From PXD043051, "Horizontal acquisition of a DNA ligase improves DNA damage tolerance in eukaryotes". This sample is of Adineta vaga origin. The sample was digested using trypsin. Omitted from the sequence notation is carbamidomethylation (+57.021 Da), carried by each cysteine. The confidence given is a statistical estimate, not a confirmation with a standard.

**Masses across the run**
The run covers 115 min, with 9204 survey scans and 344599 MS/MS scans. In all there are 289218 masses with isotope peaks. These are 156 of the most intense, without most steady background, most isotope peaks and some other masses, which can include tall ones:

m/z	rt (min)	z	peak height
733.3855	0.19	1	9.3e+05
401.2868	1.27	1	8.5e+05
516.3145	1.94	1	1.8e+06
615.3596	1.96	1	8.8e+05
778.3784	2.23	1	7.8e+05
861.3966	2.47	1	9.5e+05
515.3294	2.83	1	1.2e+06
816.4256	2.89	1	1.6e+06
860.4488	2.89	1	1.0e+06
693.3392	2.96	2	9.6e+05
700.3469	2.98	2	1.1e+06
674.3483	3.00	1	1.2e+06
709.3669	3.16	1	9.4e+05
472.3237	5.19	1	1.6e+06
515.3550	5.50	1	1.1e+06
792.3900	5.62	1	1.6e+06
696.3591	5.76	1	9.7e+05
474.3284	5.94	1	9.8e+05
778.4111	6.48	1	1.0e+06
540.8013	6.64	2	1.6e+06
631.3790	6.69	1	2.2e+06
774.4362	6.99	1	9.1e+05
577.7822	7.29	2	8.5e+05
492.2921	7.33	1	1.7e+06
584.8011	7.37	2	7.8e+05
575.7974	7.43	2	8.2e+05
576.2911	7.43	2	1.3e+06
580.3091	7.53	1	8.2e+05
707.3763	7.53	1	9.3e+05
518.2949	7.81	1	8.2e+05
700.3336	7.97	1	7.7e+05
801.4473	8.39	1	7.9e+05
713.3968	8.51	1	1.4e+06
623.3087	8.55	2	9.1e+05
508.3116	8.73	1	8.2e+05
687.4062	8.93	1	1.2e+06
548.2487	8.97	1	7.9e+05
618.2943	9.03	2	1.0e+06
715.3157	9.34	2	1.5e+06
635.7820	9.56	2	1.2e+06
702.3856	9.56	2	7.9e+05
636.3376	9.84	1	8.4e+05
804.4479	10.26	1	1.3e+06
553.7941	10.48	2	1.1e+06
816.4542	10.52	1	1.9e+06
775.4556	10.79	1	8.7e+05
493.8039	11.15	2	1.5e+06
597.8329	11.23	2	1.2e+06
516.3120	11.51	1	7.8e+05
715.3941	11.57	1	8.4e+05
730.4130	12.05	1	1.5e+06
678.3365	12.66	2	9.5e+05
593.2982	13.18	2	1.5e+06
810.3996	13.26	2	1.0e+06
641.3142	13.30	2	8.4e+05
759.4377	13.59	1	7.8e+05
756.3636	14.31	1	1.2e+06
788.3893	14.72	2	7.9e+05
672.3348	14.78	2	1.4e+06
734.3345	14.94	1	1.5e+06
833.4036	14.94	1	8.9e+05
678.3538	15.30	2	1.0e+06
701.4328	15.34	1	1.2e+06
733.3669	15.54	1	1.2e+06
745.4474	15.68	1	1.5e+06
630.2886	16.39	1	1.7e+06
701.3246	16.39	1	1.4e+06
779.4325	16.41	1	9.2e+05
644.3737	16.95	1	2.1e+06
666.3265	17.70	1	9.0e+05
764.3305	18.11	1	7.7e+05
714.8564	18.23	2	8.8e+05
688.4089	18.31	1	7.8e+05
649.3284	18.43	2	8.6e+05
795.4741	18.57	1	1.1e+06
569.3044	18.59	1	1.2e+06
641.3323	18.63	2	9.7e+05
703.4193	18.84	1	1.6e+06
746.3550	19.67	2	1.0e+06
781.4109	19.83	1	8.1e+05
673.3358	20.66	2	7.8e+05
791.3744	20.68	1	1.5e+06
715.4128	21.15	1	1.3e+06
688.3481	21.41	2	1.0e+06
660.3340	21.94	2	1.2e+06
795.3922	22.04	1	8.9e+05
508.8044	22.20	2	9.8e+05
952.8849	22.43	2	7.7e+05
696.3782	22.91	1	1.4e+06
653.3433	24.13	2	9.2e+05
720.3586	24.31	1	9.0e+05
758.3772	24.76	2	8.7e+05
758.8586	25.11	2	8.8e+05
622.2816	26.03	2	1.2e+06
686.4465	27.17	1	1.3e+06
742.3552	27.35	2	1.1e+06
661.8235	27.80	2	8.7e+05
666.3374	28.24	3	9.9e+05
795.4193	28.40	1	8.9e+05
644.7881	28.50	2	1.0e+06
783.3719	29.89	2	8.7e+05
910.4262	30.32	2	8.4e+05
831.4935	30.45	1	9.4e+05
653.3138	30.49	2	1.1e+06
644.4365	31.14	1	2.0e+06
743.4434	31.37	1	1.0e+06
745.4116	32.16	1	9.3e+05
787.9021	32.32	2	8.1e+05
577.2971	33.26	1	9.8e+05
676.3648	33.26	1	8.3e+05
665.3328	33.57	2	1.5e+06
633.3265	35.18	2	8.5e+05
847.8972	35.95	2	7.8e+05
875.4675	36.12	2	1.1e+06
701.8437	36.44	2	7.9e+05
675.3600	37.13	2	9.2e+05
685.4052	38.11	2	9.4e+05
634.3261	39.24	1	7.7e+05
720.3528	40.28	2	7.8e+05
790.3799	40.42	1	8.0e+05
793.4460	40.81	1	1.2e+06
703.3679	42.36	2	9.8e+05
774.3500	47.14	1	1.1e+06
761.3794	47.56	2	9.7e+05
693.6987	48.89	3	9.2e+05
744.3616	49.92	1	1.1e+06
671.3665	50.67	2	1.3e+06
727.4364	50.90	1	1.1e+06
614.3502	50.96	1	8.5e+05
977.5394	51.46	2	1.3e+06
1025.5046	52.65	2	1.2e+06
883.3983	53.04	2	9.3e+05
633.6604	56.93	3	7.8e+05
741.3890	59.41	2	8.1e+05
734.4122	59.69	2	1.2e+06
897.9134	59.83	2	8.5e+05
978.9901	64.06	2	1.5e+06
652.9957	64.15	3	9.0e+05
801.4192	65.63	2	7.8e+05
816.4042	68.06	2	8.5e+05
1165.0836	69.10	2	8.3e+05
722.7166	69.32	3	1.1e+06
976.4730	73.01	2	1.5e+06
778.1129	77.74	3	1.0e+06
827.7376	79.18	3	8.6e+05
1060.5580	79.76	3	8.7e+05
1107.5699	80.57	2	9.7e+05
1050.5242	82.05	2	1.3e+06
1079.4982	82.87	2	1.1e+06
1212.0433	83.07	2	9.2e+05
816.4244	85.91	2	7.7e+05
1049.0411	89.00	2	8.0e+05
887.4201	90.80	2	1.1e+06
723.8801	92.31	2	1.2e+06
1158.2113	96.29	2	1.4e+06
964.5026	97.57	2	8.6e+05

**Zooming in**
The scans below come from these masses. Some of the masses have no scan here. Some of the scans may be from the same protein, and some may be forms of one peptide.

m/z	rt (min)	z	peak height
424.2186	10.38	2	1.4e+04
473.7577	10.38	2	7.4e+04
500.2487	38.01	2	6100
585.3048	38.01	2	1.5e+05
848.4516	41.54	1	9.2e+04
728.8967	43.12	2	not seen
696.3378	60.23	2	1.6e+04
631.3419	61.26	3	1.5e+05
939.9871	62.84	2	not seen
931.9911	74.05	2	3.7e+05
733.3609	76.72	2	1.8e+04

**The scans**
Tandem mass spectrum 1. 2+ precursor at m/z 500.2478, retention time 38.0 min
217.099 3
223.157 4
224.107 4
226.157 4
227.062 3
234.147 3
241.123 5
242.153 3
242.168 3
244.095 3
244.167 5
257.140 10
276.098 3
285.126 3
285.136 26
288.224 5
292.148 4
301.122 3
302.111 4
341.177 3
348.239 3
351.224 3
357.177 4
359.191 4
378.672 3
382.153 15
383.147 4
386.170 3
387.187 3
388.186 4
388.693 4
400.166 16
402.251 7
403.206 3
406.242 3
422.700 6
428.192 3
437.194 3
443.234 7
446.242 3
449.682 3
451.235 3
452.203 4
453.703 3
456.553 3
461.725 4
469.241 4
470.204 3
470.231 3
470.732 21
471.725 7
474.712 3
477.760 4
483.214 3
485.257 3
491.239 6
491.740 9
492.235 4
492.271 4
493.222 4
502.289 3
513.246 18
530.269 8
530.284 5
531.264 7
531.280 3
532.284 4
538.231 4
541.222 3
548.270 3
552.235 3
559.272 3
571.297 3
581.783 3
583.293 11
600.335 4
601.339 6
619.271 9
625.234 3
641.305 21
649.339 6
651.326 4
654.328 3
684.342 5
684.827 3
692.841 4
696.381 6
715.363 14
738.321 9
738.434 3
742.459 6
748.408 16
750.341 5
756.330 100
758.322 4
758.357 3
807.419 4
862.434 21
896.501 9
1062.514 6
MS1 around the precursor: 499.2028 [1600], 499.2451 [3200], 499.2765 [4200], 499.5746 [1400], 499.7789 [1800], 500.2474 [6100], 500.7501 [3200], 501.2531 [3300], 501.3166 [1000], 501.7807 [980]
Rank 1: HFDLQDPK
Match probability: 99%
From: Uncharacterized protein (BJG266_LOCUS26171, A0A815T2W8, Adineta steineri)
Identified fragments: y2 244.167; y3 359.191; y5 600.335; y6 715.363; y7 862.434; b2 285.136; b3 400.166; b4 513.246; b5 641.305; b6 756.330; b6(2+) 378.672; y2-H2O 226.157; y3-H2O 341.177; y4-H2O 469.241; y4-NH3 470.231; b3-H2O 382.153; b6-H2O 738.321; a2 257.140; prec-H2O(2+) 491.239; prec-NH3(2+) 491.740; int. QD 244.095; int. DLQ 357.177

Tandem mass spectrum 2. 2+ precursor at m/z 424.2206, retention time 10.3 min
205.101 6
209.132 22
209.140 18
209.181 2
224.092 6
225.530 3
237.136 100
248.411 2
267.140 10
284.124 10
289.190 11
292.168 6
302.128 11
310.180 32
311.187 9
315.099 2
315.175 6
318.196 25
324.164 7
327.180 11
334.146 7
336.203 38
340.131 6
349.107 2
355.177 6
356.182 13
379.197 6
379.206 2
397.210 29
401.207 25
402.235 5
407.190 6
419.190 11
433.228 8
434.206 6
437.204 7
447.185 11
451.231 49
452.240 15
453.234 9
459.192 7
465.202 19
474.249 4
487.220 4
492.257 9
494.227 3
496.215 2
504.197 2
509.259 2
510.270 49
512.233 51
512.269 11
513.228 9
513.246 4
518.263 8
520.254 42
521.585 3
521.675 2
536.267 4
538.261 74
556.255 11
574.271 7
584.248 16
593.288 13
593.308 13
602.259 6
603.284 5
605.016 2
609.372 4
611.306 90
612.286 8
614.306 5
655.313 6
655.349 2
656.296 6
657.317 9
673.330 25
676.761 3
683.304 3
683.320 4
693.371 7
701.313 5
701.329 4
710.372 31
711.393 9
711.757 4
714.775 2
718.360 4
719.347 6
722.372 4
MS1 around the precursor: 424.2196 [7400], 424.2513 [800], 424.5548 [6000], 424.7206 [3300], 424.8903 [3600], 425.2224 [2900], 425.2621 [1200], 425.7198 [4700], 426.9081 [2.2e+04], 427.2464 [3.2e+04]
Rank 1: HVVDSYK
Match probability: 99%
From: Uncharacterized protein (BJG266_LOCUS26171, A0A815T2W8, Adineta steineri)
Identified fragments: y2 310.180; y3 397.210; y4 512.233; y5 611.306; y6 710.372; b2 237.136; b3 336.203; b4 451.231; b5 538.261; b6 701.329; y2-H2O 292.168; y3-H2O 379.197; y4-H2O 494.227; y5-H2O 593.288; b3-H2O 318.196; b4-H2O 433.228; b5-H2O 520.254; b6-H2O 683.320; a2 209.140; a5 510.270; a6 673.330; int. VVDS 401.207; int. VDSY 465.202

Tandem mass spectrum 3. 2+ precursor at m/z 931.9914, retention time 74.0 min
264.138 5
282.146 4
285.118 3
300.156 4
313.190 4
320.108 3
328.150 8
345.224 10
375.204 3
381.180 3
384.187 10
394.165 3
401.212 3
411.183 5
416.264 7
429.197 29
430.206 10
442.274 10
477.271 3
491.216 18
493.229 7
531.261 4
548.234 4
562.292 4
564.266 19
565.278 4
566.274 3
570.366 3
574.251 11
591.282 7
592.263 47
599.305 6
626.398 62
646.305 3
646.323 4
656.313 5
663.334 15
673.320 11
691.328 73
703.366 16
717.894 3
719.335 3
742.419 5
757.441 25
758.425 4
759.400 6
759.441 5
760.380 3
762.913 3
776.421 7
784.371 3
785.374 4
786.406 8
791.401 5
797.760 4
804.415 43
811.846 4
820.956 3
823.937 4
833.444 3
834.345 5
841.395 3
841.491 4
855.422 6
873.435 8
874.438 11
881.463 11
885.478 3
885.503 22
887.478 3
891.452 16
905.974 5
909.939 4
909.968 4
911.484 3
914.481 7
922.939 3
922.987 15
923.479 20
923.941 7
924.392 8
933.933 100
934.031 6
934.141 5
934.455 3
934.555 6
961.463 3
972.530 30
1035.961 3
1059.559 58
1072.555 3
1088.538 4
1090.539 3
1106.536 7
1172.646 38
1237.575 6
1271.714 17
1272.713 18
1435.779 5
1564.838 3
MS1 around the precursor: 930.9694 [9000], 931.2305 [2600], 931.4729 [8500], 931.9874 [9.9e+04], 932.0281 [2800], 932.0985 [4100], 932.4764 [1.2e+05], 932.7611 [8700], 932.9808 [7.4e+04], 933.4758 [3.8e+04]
Rank 1: TPTEYVLSSQMPLALGR
Match probability: 99%
From: a variant or close relative of Uncharacterized protein (BJG266_LOCUS26171, A0A815T2W8, Adineta steineri)
Identified fragments: y3 345.224; y4 416.264; y6 626.398; y7 757.441; y8 885.503; y9 972.530; y10 1059.559; y11 1172.646; y12 1271.714; y13(2+) 717.894; y16(2+) 881.463; b3 300.156; b4 429.197; b5 592.263; b6 691.328; b7 804.415; b8 891.452; b10 1106.536; b11 1237.575; y15-H2O(2+) 823.937; b3-H2O 282.146; b4-H2O 411.183; b5-H2O 574.251; b6-H2O 673.320; b7-H2O 786.406; b8-H2O 873.435; b10-H2O 1088.538; a5 564.266; a6 663.334; a7 776.421; prec-H2O(2+) 922.987; prec-NH3(2+) 923.479; int. PTE 328.150; int. PTEY 491.216; int. TEYV 493.229; int. PTEYVL 703.366; y12 isotope 1272.713

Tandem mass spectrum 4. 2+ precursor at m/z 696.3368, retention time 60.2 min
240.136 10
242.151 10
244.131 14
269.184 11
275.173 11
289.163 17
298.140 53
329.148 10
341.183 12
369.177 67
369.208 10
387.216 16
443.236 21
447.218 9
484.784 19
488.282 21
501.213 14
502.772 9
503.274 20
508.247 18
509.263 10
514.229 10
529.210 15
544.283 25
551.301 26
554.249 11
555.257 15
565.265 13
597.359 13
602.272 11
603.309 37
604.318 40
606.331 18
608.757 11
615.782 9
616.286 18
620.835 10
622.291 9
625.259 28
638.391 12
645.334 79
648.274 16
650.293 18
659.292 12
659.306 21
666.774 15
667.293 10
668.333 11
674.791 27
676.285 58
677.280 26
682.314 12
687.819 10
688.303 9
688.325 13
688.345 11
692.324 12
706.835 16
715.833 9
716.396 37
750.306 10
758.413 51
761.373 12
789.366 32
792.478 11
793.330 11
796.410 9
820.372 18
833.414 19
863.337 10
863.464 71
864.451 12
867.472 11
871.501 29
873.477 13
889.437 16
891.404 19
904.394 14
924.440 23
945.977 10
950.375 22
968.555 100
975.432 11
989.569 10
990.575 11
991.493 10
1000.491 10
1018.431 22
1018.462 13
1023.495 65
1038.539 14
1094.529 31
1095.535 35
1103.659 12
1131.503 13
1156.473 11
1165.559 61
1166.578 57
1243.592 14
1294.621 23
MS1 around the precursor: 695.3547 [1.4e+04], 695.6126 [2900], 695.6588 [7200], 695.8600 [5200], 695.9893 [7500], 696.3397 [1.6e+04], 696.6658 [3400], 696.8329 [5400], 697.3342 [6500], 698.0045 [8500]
Rank 1: PEAACFIDNVQK
Match probability: 99%
From: Uncharacterized protein (BJG266_LOCUS26171, A0A815T2W8, Adineta steineri)
Identified fragments: y2 275.173; y4 488.282; y5 603.309; y6 716.396; y7 863.464; y8 1023.495; y9 1094.529; y10 1165.559; y11 1294.621; b3 298.140; b4 369.177; b5 529.210; b6 676.285; b7 789.366; b8 904.394; b9 1018.431; a4 341.183; a5 501.213; prec-NH3(2+) 687.819; int. DNV 329.148; prec-NH3(2+) isotope 688.325; y9 isotope 1095.535

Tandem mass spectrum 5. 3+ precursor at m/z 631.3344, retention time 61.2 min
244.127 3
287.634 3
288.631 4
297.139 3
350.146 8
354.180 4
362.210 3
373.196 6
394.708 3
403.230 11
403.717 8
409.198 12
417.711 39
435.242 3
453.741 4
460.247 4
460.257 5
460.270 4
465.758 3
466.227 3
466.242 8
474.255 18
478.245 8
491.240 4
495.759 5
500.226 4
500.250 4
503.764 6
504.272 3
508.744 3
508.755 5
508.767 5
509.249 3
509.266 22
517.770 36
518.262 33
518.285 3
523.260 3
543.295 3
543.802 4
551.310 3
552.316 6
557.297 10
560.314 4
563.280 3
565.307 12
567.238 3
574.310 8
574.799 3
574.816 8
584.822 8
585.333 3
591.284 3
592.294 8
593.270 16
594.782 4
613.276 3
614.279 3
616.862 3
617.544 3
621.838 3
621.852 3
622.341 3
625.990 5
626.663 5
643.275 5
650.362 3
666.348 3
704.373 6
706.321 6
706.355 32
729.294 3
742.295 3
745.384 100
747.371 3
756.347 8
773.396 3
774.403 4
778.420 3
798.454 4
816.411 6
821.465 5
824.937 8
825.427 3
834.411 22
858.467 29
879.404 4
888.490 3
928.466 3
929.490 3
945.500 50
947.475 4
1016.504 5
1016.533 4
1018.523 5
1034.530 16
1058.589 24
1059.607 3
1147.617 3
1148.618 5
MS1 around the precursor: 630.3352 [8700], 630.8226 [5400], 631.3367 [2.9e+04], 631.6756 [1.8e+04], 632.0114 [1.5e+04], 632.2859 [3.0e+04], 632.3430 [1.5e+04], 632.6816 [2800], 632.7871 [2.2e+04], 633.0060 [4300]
Rank 1: TCM(+15.99)RRLLSLCDLPLK
Match probability: 50%
From: Uncharacterized protein (EDS130_LOCUS25470, A0A814WIZ8, Adineta ricciae), if the peptide is right
Identified fragments: y6 745.384; y6(2+) 373.196; y7 858.467; y8 945.500; y9 1058.589; b6 834.411; b6(2+) 417.711; b7 947.475; b7(2+) 474.255; b8 1034.530; b8(2+) 517.770; b9 1147.617; b9(2+) 574.310; y8-NH3 928.466; b6-H2O 816.411; b6-NH3(2+) 409.198; b7-H2O 929.490; b8-H2O 1016.504; b8-H2O(2+) 508.755; b8-NH3(2+) 509.249; b9-H2O(2+) 565.307; int. M(+15.99)RR 460.247; b9(2+) isotope 574.816

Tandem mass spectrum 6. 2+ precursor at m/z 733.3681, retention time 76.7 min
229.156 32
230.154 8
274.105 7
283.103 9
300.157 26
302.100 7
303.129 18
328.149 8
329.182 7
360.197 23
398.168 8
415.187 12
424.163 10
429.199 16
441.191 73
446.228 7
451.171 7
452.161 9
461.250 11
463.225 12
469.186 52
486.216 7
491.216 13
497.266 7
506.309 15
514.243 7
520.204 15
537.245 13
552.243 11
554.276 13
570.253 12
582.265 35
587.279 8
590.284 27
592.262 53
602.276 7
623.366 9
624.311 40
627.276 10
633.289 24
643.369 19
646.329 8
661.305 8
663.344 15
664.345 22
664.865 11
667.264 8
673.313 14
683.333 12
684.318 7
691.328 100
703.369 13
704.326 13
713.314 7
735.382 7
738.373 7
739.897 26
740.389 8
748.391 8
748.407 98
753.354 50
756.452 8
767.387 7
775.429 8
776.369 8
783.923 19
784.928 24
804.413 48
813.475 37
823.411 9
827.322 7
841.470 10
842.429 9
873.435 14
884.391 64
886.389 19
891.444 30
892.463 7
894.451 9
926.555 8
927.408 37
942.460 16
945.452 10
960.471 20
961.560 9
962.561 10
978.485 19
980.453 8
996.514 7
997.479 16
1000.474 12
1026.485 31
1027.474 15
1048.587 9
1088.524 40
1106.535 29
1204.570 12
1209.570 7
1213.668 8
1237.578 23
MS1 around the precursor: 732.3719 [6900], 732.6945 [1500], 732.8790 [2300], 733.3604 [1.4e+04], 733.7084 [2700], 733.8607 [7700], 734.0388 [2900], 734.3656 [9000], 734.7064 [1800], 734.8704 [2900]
Relative to scan 3, this peptide measures about 397.25 Da lighter. The peaks in common include that scan's b3, b4, b5, b6, b7, b8, b10 and b11. Moved by the same mass: scan 3's y6 to 229.156 (y2 here), y7 to 360.197 (y3 here).
Rank 1: TPTEYVLSSQMPL
Match probability: 99%
From: Uncharacterized protein (BJG266_LOCUS26171, A0A815T2W8, Adineta steineri)
Identified fragments: y2 229.156; y3 360.197; b3 300.157; b4 429.199; b5 592.262; b6 691.328; b7 804.413; b8 891.444; b9 978.485; b10 1106.535; b11 1237.578; b6-H2O 673.313; b8-H2O 873.435; b9-H2O 960.471; b10-H2O 1088.524; int. SSQ 303.129; int. PTE 328.149; int. PTEY 491.216; int. PTEYV 590.284; int. PTEYVL 703.369

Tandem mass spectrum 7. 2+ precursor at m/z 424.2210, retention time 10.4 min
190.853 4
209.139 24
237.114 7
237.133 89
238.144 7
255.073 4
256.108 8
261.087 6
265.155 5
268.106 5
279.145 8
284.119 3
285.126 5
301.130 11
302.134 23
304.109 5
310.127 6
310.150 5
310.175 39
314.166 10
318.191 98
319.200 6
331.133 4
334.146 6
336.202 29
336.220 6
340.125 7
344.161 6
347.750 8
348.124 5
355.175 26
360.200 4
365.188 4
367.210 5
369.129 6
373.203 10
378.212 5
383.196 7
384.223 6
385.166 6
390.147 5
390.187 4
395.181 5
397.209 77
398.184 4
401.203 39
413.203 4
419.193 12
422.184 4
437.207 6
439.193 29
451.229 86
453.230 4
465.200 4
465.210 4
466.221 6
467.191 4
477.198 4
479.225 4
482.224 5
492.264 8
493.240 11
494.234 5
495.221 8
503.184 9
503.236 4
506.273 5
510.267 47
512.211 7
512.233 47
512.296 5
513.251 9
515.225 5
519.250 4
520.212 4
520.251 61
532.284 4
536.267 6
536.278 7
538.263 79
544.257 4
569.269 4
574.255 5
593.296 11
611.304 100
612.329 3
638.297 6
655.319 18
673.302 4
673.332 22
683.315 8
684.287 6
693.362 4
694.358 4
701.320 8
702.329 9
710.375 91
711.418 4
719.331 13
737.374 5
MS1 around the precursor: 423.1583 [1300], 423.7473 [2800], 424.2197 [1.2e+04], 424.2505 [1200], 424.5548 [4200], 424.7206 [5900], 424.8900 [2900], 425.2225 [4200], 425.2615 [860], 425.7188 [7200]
Same precursor as scan 2 and at about the same time. Shared peaks include scan 2's b4, b5, b6, y2, y3, y4, y5 and y6.
Rank 1: HVVDSYK
Match probability: 99%
From: Uncharacterized protein (BJG266_LOCUS26171, A0A815T2W8, Adineta steineri)
Identified fragments: y2 310.175; y3 397.209; y4 512.233; y5 611.304; y6 710.375; b2 237.133; b3 336.202; b4 451.229; b5 538.263; b6 701.320; y4-H2O 494.234; y5-H2O 593.296; b3-H2O 318.191; b5-H2O 520.251; b6-H2O 683.315; a2 209.139; a5 510.267; a6 673.332; int. VDS 302.134; int. VVDS 401.203; int. VDSY 465.200

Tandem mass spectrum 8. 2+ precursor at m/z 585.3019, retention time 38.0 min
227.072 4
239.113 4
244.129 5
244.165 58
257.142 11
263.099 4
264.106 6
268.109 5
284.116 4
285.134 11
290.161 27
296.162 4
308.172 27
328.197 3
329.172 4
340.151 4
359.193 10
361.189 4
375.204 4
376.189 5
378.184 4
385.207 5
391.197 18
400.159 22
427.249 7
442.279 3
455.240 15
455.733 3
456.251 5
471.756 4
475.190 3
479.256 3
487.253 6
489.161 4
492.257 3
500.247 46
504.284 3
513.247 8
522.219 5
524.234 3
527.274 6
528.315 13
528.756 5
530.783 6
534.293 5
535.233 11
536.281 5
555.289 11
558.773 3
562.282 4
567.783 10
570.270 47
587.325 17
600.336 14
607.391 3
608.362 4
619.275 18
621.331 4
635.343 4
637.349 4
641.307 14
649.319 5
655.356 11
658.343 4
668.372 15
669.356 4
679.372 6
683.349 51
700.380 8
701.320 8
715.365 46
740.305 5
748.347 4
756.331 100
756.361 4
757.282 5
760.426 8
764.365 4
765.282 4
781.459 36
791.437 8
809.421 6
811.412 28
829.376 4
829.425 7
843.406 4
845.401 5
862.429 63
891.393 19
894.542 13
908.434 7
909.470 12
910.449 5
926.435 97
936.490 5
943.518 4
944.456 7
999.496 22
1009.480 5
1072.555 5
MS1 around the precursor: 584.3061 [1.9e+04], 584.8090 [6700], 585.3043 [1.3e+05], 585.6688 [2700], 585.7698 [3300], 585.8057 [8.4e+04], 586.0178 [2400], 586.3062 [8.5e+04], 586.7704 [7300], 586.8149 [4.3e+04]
Against scan 1, the neutral mass is about 170.11 Da heavier. The two peak together, so the shorter may have broken off the longer in the ion source. Shared peaks include that scan's y2, y3, y5, y6 and y7. Shifted by that mass: scan 1's b2 to 455.240 (b4 here), b3 to 570.270 (b5 here), b4 to 683.349 (b6 here), b5 to 811.412 (b7 here), b6 to 926.435 (b8 here).
Rank 1: GIHFDLQDPK
Match probability: 99%
From: Uncharacterized protein (BJG266_LOCUS26171, A0A815T2W8, Adineta steineri)
Identified fragments: y2 244.165; y3 359.193; y4 487.253; y5 600.336; y6 715.365; y7 862.429; y8 999.496; y8(2+) 500.247; b3 308.172; b4 455.240; b5 570.270; b6 683.349; b7 811.412; b8 926.435; y7-NH3 845.401; b3-H2O 290.161; b8-H2O 908.434; a4 427.249; a6 655.356; int. HF-CO 257.142; int. HF 285.134; int. FDL 376.189; int. HFD 400.159; int. IHFD 513.247

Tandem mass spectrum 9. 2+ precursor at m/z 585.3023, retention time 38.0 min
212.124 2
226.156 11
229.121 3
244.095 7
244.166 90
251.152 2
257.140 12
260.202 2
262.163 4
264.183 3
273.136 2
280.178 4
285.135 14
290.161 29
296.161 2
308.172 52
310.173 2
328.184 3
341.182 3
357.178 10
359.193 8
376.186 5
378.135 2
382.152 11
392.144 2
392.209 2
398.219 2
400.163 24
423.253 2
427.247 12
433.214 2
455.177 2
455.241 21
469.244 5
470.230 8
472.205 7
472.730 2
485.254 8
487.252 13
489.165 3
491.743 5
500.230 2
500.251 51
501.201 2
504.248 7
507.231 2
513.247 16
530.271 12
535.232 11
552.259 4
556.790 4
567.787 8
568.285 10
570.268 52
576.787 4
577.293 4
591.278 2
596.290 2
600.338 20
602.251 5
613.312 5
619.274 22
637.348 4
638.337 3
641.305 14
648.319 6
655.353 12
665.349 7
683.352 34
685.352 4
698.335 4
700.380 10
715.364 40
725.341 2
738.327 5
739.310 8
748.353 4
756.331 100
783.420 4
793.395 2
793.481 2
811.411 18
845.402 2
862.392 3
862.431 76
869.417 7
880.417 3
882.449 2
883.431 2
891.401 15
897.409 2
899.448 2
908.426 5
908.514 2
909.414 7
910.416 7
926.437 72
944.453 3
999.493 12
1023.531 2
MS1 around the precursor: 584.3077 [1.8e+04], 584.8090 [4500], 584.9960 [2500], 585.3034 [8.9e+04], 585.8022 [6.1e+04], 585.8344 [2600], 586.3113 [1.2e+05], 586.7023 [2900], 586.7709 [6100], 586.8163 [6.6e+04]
Same precursor as scan 8 and at about the same time. Recurring here: scan 8's y2, y3, y4, y5, y6, y7, y8 and y8(2+).
Rank 1: GIHFDLQDPK
Match probability: 99%
From: Uncharacterized protein (BJG266_LOCUS26171, A0A815T2W8, Adineta steineri)
Identified fragments: y2 244.166; y3 359.193; y4 487.252; y5 600.338; y6 715.364; y7 862.431; y8 999.493; y8(2+) 500.251; y9(2+) 556.790; b3 308.172; b4 455.241; b5 570.268; b6 683.352; b7 811.411; b8 926.437; y2-H2O 226.156; y3-H2O 341.182; y4-H2O 469.244; y4-NH3 470.230; y6-NH3 698.335; y7-NH3 845.402; b3-H2O 290.161; b5-H2O 552.259; b7-H2O 793.395; b8-H2O 908.426; b8-NH3 909.414; a3 280.178; a4 427.247; a6 655.353; a7 783.420; prec-NH3(2+) 576.787; int. DL 229.121; int. QD 244.095; int. IH 251.152; int. HF-CO 257.140; int. HF 285.135; int. DLQ 357.178; int. FDL 376.186; int. IHF 398.219; int. HFD 400.163; int. DLQD 472.205; int. FDLQ 504.248; int. IHFD 513.247; prec-NH3(2+) isotope 577.293; b8-NH3 isotope 910.416

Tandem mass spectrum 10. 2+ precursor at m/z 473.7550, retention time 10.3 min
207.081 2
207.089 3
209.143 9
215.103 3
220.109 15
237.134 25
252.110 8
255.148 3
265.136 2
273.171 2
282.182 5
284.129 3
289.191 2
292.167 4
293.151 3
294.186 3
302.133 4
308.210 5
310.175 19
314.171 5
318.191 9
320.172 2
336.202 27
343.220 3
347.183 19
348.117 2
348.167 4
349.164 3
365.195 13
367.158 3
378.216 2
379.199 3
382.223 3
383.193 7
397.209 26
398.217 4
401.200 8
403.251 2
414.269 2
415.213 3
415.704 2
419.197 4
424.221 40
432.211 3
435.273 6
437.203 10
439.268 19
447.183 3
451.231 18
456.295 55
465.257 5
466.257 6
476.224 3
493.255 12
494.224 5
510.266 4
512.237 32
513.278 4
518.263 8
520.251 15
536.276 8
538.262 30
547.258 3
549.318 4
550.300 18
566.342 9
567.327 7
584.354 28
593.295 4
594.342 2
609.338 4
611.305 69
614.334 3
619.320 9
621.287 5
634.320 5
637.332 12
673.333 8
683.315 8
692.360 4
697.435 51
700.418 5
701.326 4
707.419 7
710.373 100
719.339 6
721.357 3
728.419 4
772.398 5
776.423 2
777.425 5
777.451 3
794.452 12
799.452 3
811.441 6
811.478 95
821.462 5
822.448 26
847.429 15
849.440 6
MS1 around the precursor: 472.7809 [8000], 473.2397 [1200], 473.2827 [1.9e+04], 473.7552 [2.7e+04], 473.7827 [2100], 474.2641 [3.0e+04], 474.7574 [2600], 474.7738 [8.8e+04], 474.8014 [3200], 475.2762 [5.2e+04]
Relative to scan 7, the neutral mass is about 99.07 Da heavier. The two peak together, so the shorter may have broken off the longer in the ion source. Shared peaks include scan 7's y2, y3, y4, y5 and y6. Moved by the same mass: scan 7's b2 to 336.202 (b3 here), b3 to 435.273 (b4 here), b4 to 550.300 (b5 here), b5 to 637.332 (b6 here).
Rank 1: VHVVDSYK
Match probability: 99%
From: Uncharacterized protein (BJG266_LOCUS26171, A0A815T2W8, Adineta steineri)
Identified fragments: y2 310.175; y3 397.209; y4 512.237; y5 611.305; y6 710.373; y7 847.429; y7(2+) 424.221; b2 237.134; b3 336.202; b4 435.273; b5 550.300; b6 637.332; y2-H2O 292.167; y2-NH3 293.151; y3-H2O 379.199; y4-H2O 494.224; y5-H2O 593.295; y6-H2O 692.360; y7-H2O(2+) 415.213; y7-NH3(2+) 415.704; b3-H2O 318.191; b6-H2O 619.320; a2 209.143; a3 308.210; a6 609.338; int. VD 215.103; int. VDS 302.133; int. VVD 314.171; int. HVVD 451.231

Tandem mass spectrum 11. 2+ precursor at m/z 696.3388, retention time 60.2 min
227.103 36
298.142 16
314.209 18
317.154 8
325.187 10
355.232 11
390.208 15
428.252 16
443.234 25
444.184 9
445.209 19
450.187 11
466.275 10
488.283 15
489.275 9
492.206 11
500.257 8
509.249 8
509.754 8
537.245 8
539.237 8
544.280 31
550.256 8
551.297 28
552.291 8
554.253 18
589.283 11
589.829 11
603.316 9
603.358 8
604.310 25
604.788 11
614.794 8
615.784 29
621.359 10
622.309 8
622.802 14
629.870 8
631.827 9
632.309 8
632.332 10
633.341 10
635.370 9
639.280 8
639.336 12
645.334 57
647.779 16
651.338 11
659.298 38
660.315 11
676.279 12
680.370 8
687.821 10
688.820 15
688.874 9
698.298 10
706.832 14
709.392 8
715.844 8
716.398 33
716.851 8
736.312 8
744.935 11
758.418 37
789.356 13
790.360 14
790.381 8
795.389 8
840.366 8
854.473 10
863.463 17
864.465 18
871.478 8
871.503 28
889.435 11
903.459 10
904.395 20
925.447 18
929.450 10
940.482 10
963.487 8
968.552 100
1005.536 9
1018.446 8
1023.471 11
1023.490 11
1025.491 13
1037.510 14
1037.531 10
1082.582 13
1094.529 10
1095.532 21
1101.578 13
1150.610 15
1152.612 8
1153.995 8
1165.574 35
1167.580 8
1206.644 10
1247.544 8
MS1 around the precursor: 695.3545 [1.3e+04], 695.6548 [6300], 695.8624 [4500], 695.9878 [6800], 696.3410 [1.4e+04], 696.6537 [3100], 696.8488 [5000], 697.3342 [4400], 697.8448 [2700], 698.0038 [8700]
The same precursor as scan 4 and at about the same time. Shared peaks include that scan's b9, y4, y5, y6, y7, y8, y9 and y10.
Rank 1: PEAACFIDNVQK
Match probability: 99%
From: Uncharacterized protein (BJG266_LOCUS26171, A0A815T2W8, Adineta steineri)
Identified fragments: y4 488.283; y5 603.316; y6 716.398; y7 863.463; y8 1023.490; y9 1094.529; y10 1165.574; b2 227.103; b3 298.142; b6 676.279; b7 789.356; b8 904.395; b9 1018.446; prec-NH3(2+) 687.821; y7 isotope 864.465

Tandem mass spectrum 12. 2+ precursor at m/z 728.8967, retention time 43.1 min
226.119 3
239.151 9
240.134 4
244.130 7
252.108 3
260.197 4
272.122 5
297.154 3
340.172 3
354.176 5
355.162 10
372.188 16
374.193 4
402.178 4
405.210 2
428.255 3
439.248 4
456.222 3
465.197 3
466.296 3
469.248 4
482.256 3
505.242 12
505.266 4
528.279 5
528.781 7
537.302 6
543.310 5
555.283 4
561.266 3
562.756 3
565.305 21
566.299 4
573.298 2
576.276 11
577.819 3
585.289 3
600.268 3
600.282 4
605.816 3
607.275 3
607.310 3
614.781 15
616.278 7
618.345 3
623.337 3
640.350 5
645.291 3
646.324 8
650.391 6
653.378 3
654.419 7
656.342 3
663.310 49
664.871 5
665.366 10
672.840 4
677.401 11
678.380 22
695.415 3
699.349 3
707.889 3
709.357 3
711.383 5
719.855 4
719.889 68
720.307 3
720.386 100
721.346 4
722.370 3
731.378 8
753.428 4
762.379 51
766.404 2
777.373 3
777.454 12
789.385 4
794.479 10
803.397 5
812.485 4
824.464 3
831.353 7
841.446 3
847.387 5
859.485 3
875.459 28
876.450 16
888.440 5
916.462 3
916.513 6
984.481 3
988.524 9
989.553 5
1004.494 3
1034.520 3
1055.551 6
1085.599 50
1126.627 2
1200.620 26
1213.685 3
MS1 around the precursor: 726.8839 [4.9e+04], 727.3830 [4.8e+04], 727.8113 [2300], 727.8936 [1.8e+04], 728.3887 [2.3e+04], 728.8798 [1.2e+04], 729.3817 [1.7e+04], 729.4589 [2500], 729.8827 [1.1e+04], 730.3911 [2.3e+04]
Rank 1: no reliable match

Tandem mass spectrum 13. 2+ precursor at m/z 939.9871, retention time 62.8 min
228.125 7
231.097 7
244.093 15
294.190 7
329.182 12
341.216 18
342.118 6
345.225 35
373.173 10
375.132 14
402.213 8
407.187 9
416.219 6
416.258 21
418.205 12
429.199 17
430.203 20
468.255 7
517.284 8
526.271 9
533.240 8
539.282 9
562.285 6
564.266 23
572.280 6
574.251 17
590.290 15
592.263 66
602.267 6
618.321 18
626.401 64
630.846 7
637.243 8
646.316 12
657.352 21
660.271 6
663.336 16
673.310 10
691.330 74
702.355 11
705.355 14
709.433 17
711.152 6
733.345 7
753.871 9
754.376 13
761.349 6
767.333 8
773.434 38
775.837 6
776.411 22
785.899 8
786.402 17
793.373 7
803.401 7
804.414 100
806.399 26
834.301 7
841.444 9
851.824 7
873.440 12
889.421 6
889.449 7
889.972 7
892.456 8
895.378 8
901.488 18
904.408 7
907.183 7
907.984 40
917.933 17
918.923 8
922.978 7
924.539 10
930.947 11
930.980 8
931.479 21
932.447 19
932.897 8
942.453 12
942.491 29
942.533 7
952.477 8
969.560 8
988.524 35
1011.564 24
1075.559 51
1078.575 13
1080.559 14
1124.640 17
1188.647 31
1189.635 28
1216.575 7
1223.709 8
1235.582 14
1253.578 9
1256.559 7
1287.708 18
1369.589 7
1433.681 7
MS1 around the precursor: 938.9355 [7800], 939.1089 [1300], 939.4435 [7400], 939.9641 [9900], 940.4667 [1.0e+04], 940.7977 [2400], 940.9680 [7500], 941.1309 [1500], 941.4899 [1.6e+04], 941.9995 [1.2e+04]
Against scan 3, this peptide measures about 15.99 Da heavier. The peaks in common include that scan's b4, b5, b6, b7, y3, y4 and y6. Moved by the same mass: scan 3's b11 to 1253.578, y7 to 773.434, y8 to 901.488, y9 to 988.524, y10 to 1075.559.
Rank 1: TPTEYVLSSQM(+15.99)PLALGR
Match probability: 99%
From: a variant or close relative of Uncharacterized protein (BJG266_LOCUS26171, A0A815T2W8, Adineta steineri)
Identified fragments: y3 345.225; y4 416.258; y6 626.401; y7 773.434; y8 901.488; y9 988.524; y10 1075.559; y11 1188.647; y12 1287.708; b4 429.199; b5 592.263; b6 691.330; b7 804.414; b11 1253.578; y7-CH4SO 709.433; y10-CH4SO 1011.564; y11-CH4SO 1124.640; y12-CH4SO 1223.709; b5-H2O 574.251; b7-H2O 786.402; b8-H2O 873.440; a5 564.266; a6 663.336; prec-CH4SO(2+) 907.984; prec-H2O(2+) 930.980; prec-NH3(2+) 931.479; int. TE 231.097

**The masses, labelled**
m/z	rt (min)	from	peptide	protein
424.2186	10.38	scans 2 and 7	HVVDSYK	Uncharacterized protein (A0A815T2W8)
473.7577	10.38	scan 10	VHVVDSYK	Uncharacterized protein (A0A815T2W8)
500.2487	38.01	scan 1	HFDLQDPK	Uncharacterized protein (A0A815T2W8)
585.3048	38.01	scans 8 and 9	GIHFDLQDPK	Uncharacterized protein (A0A815T2W8)
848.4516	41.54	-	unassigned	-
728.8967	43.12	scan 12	unassigned	-
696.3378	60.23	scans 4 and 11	PEAACFIDNVQK	Uncharacterized protein (A0A815T2W8)
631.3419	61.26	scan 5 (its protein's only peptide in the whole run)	TCM(+15.99)RRLLSLCDLPLK (uncertain)	Uncharacterized protein (A0A814WIZ8), if the peptide is right (rests on one peptide)
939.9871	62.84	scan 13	TPTEYVLSSQM(+15.99)PLALGR	a variant or close relative of Uncharacterized protein (A0A815T2W8)
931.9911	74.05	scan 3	TPTEYVLSSQMPLALGR	a variant or close relative of Uncharacterized protein (A0A815T2W8)
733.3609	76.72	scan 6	TPTEYVLSSQMPL	Uncharacterized protein (A0A815T2W8)

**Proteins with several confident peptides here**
- Scans 1, 2, 3, 4, 6, 7, 8, 9, 10, 11 and 13: 7 peptides of Uncharacterized protein (BJG266_LOCUS26171, A0A815T2W8, Adineta steineri) or of its close relatives.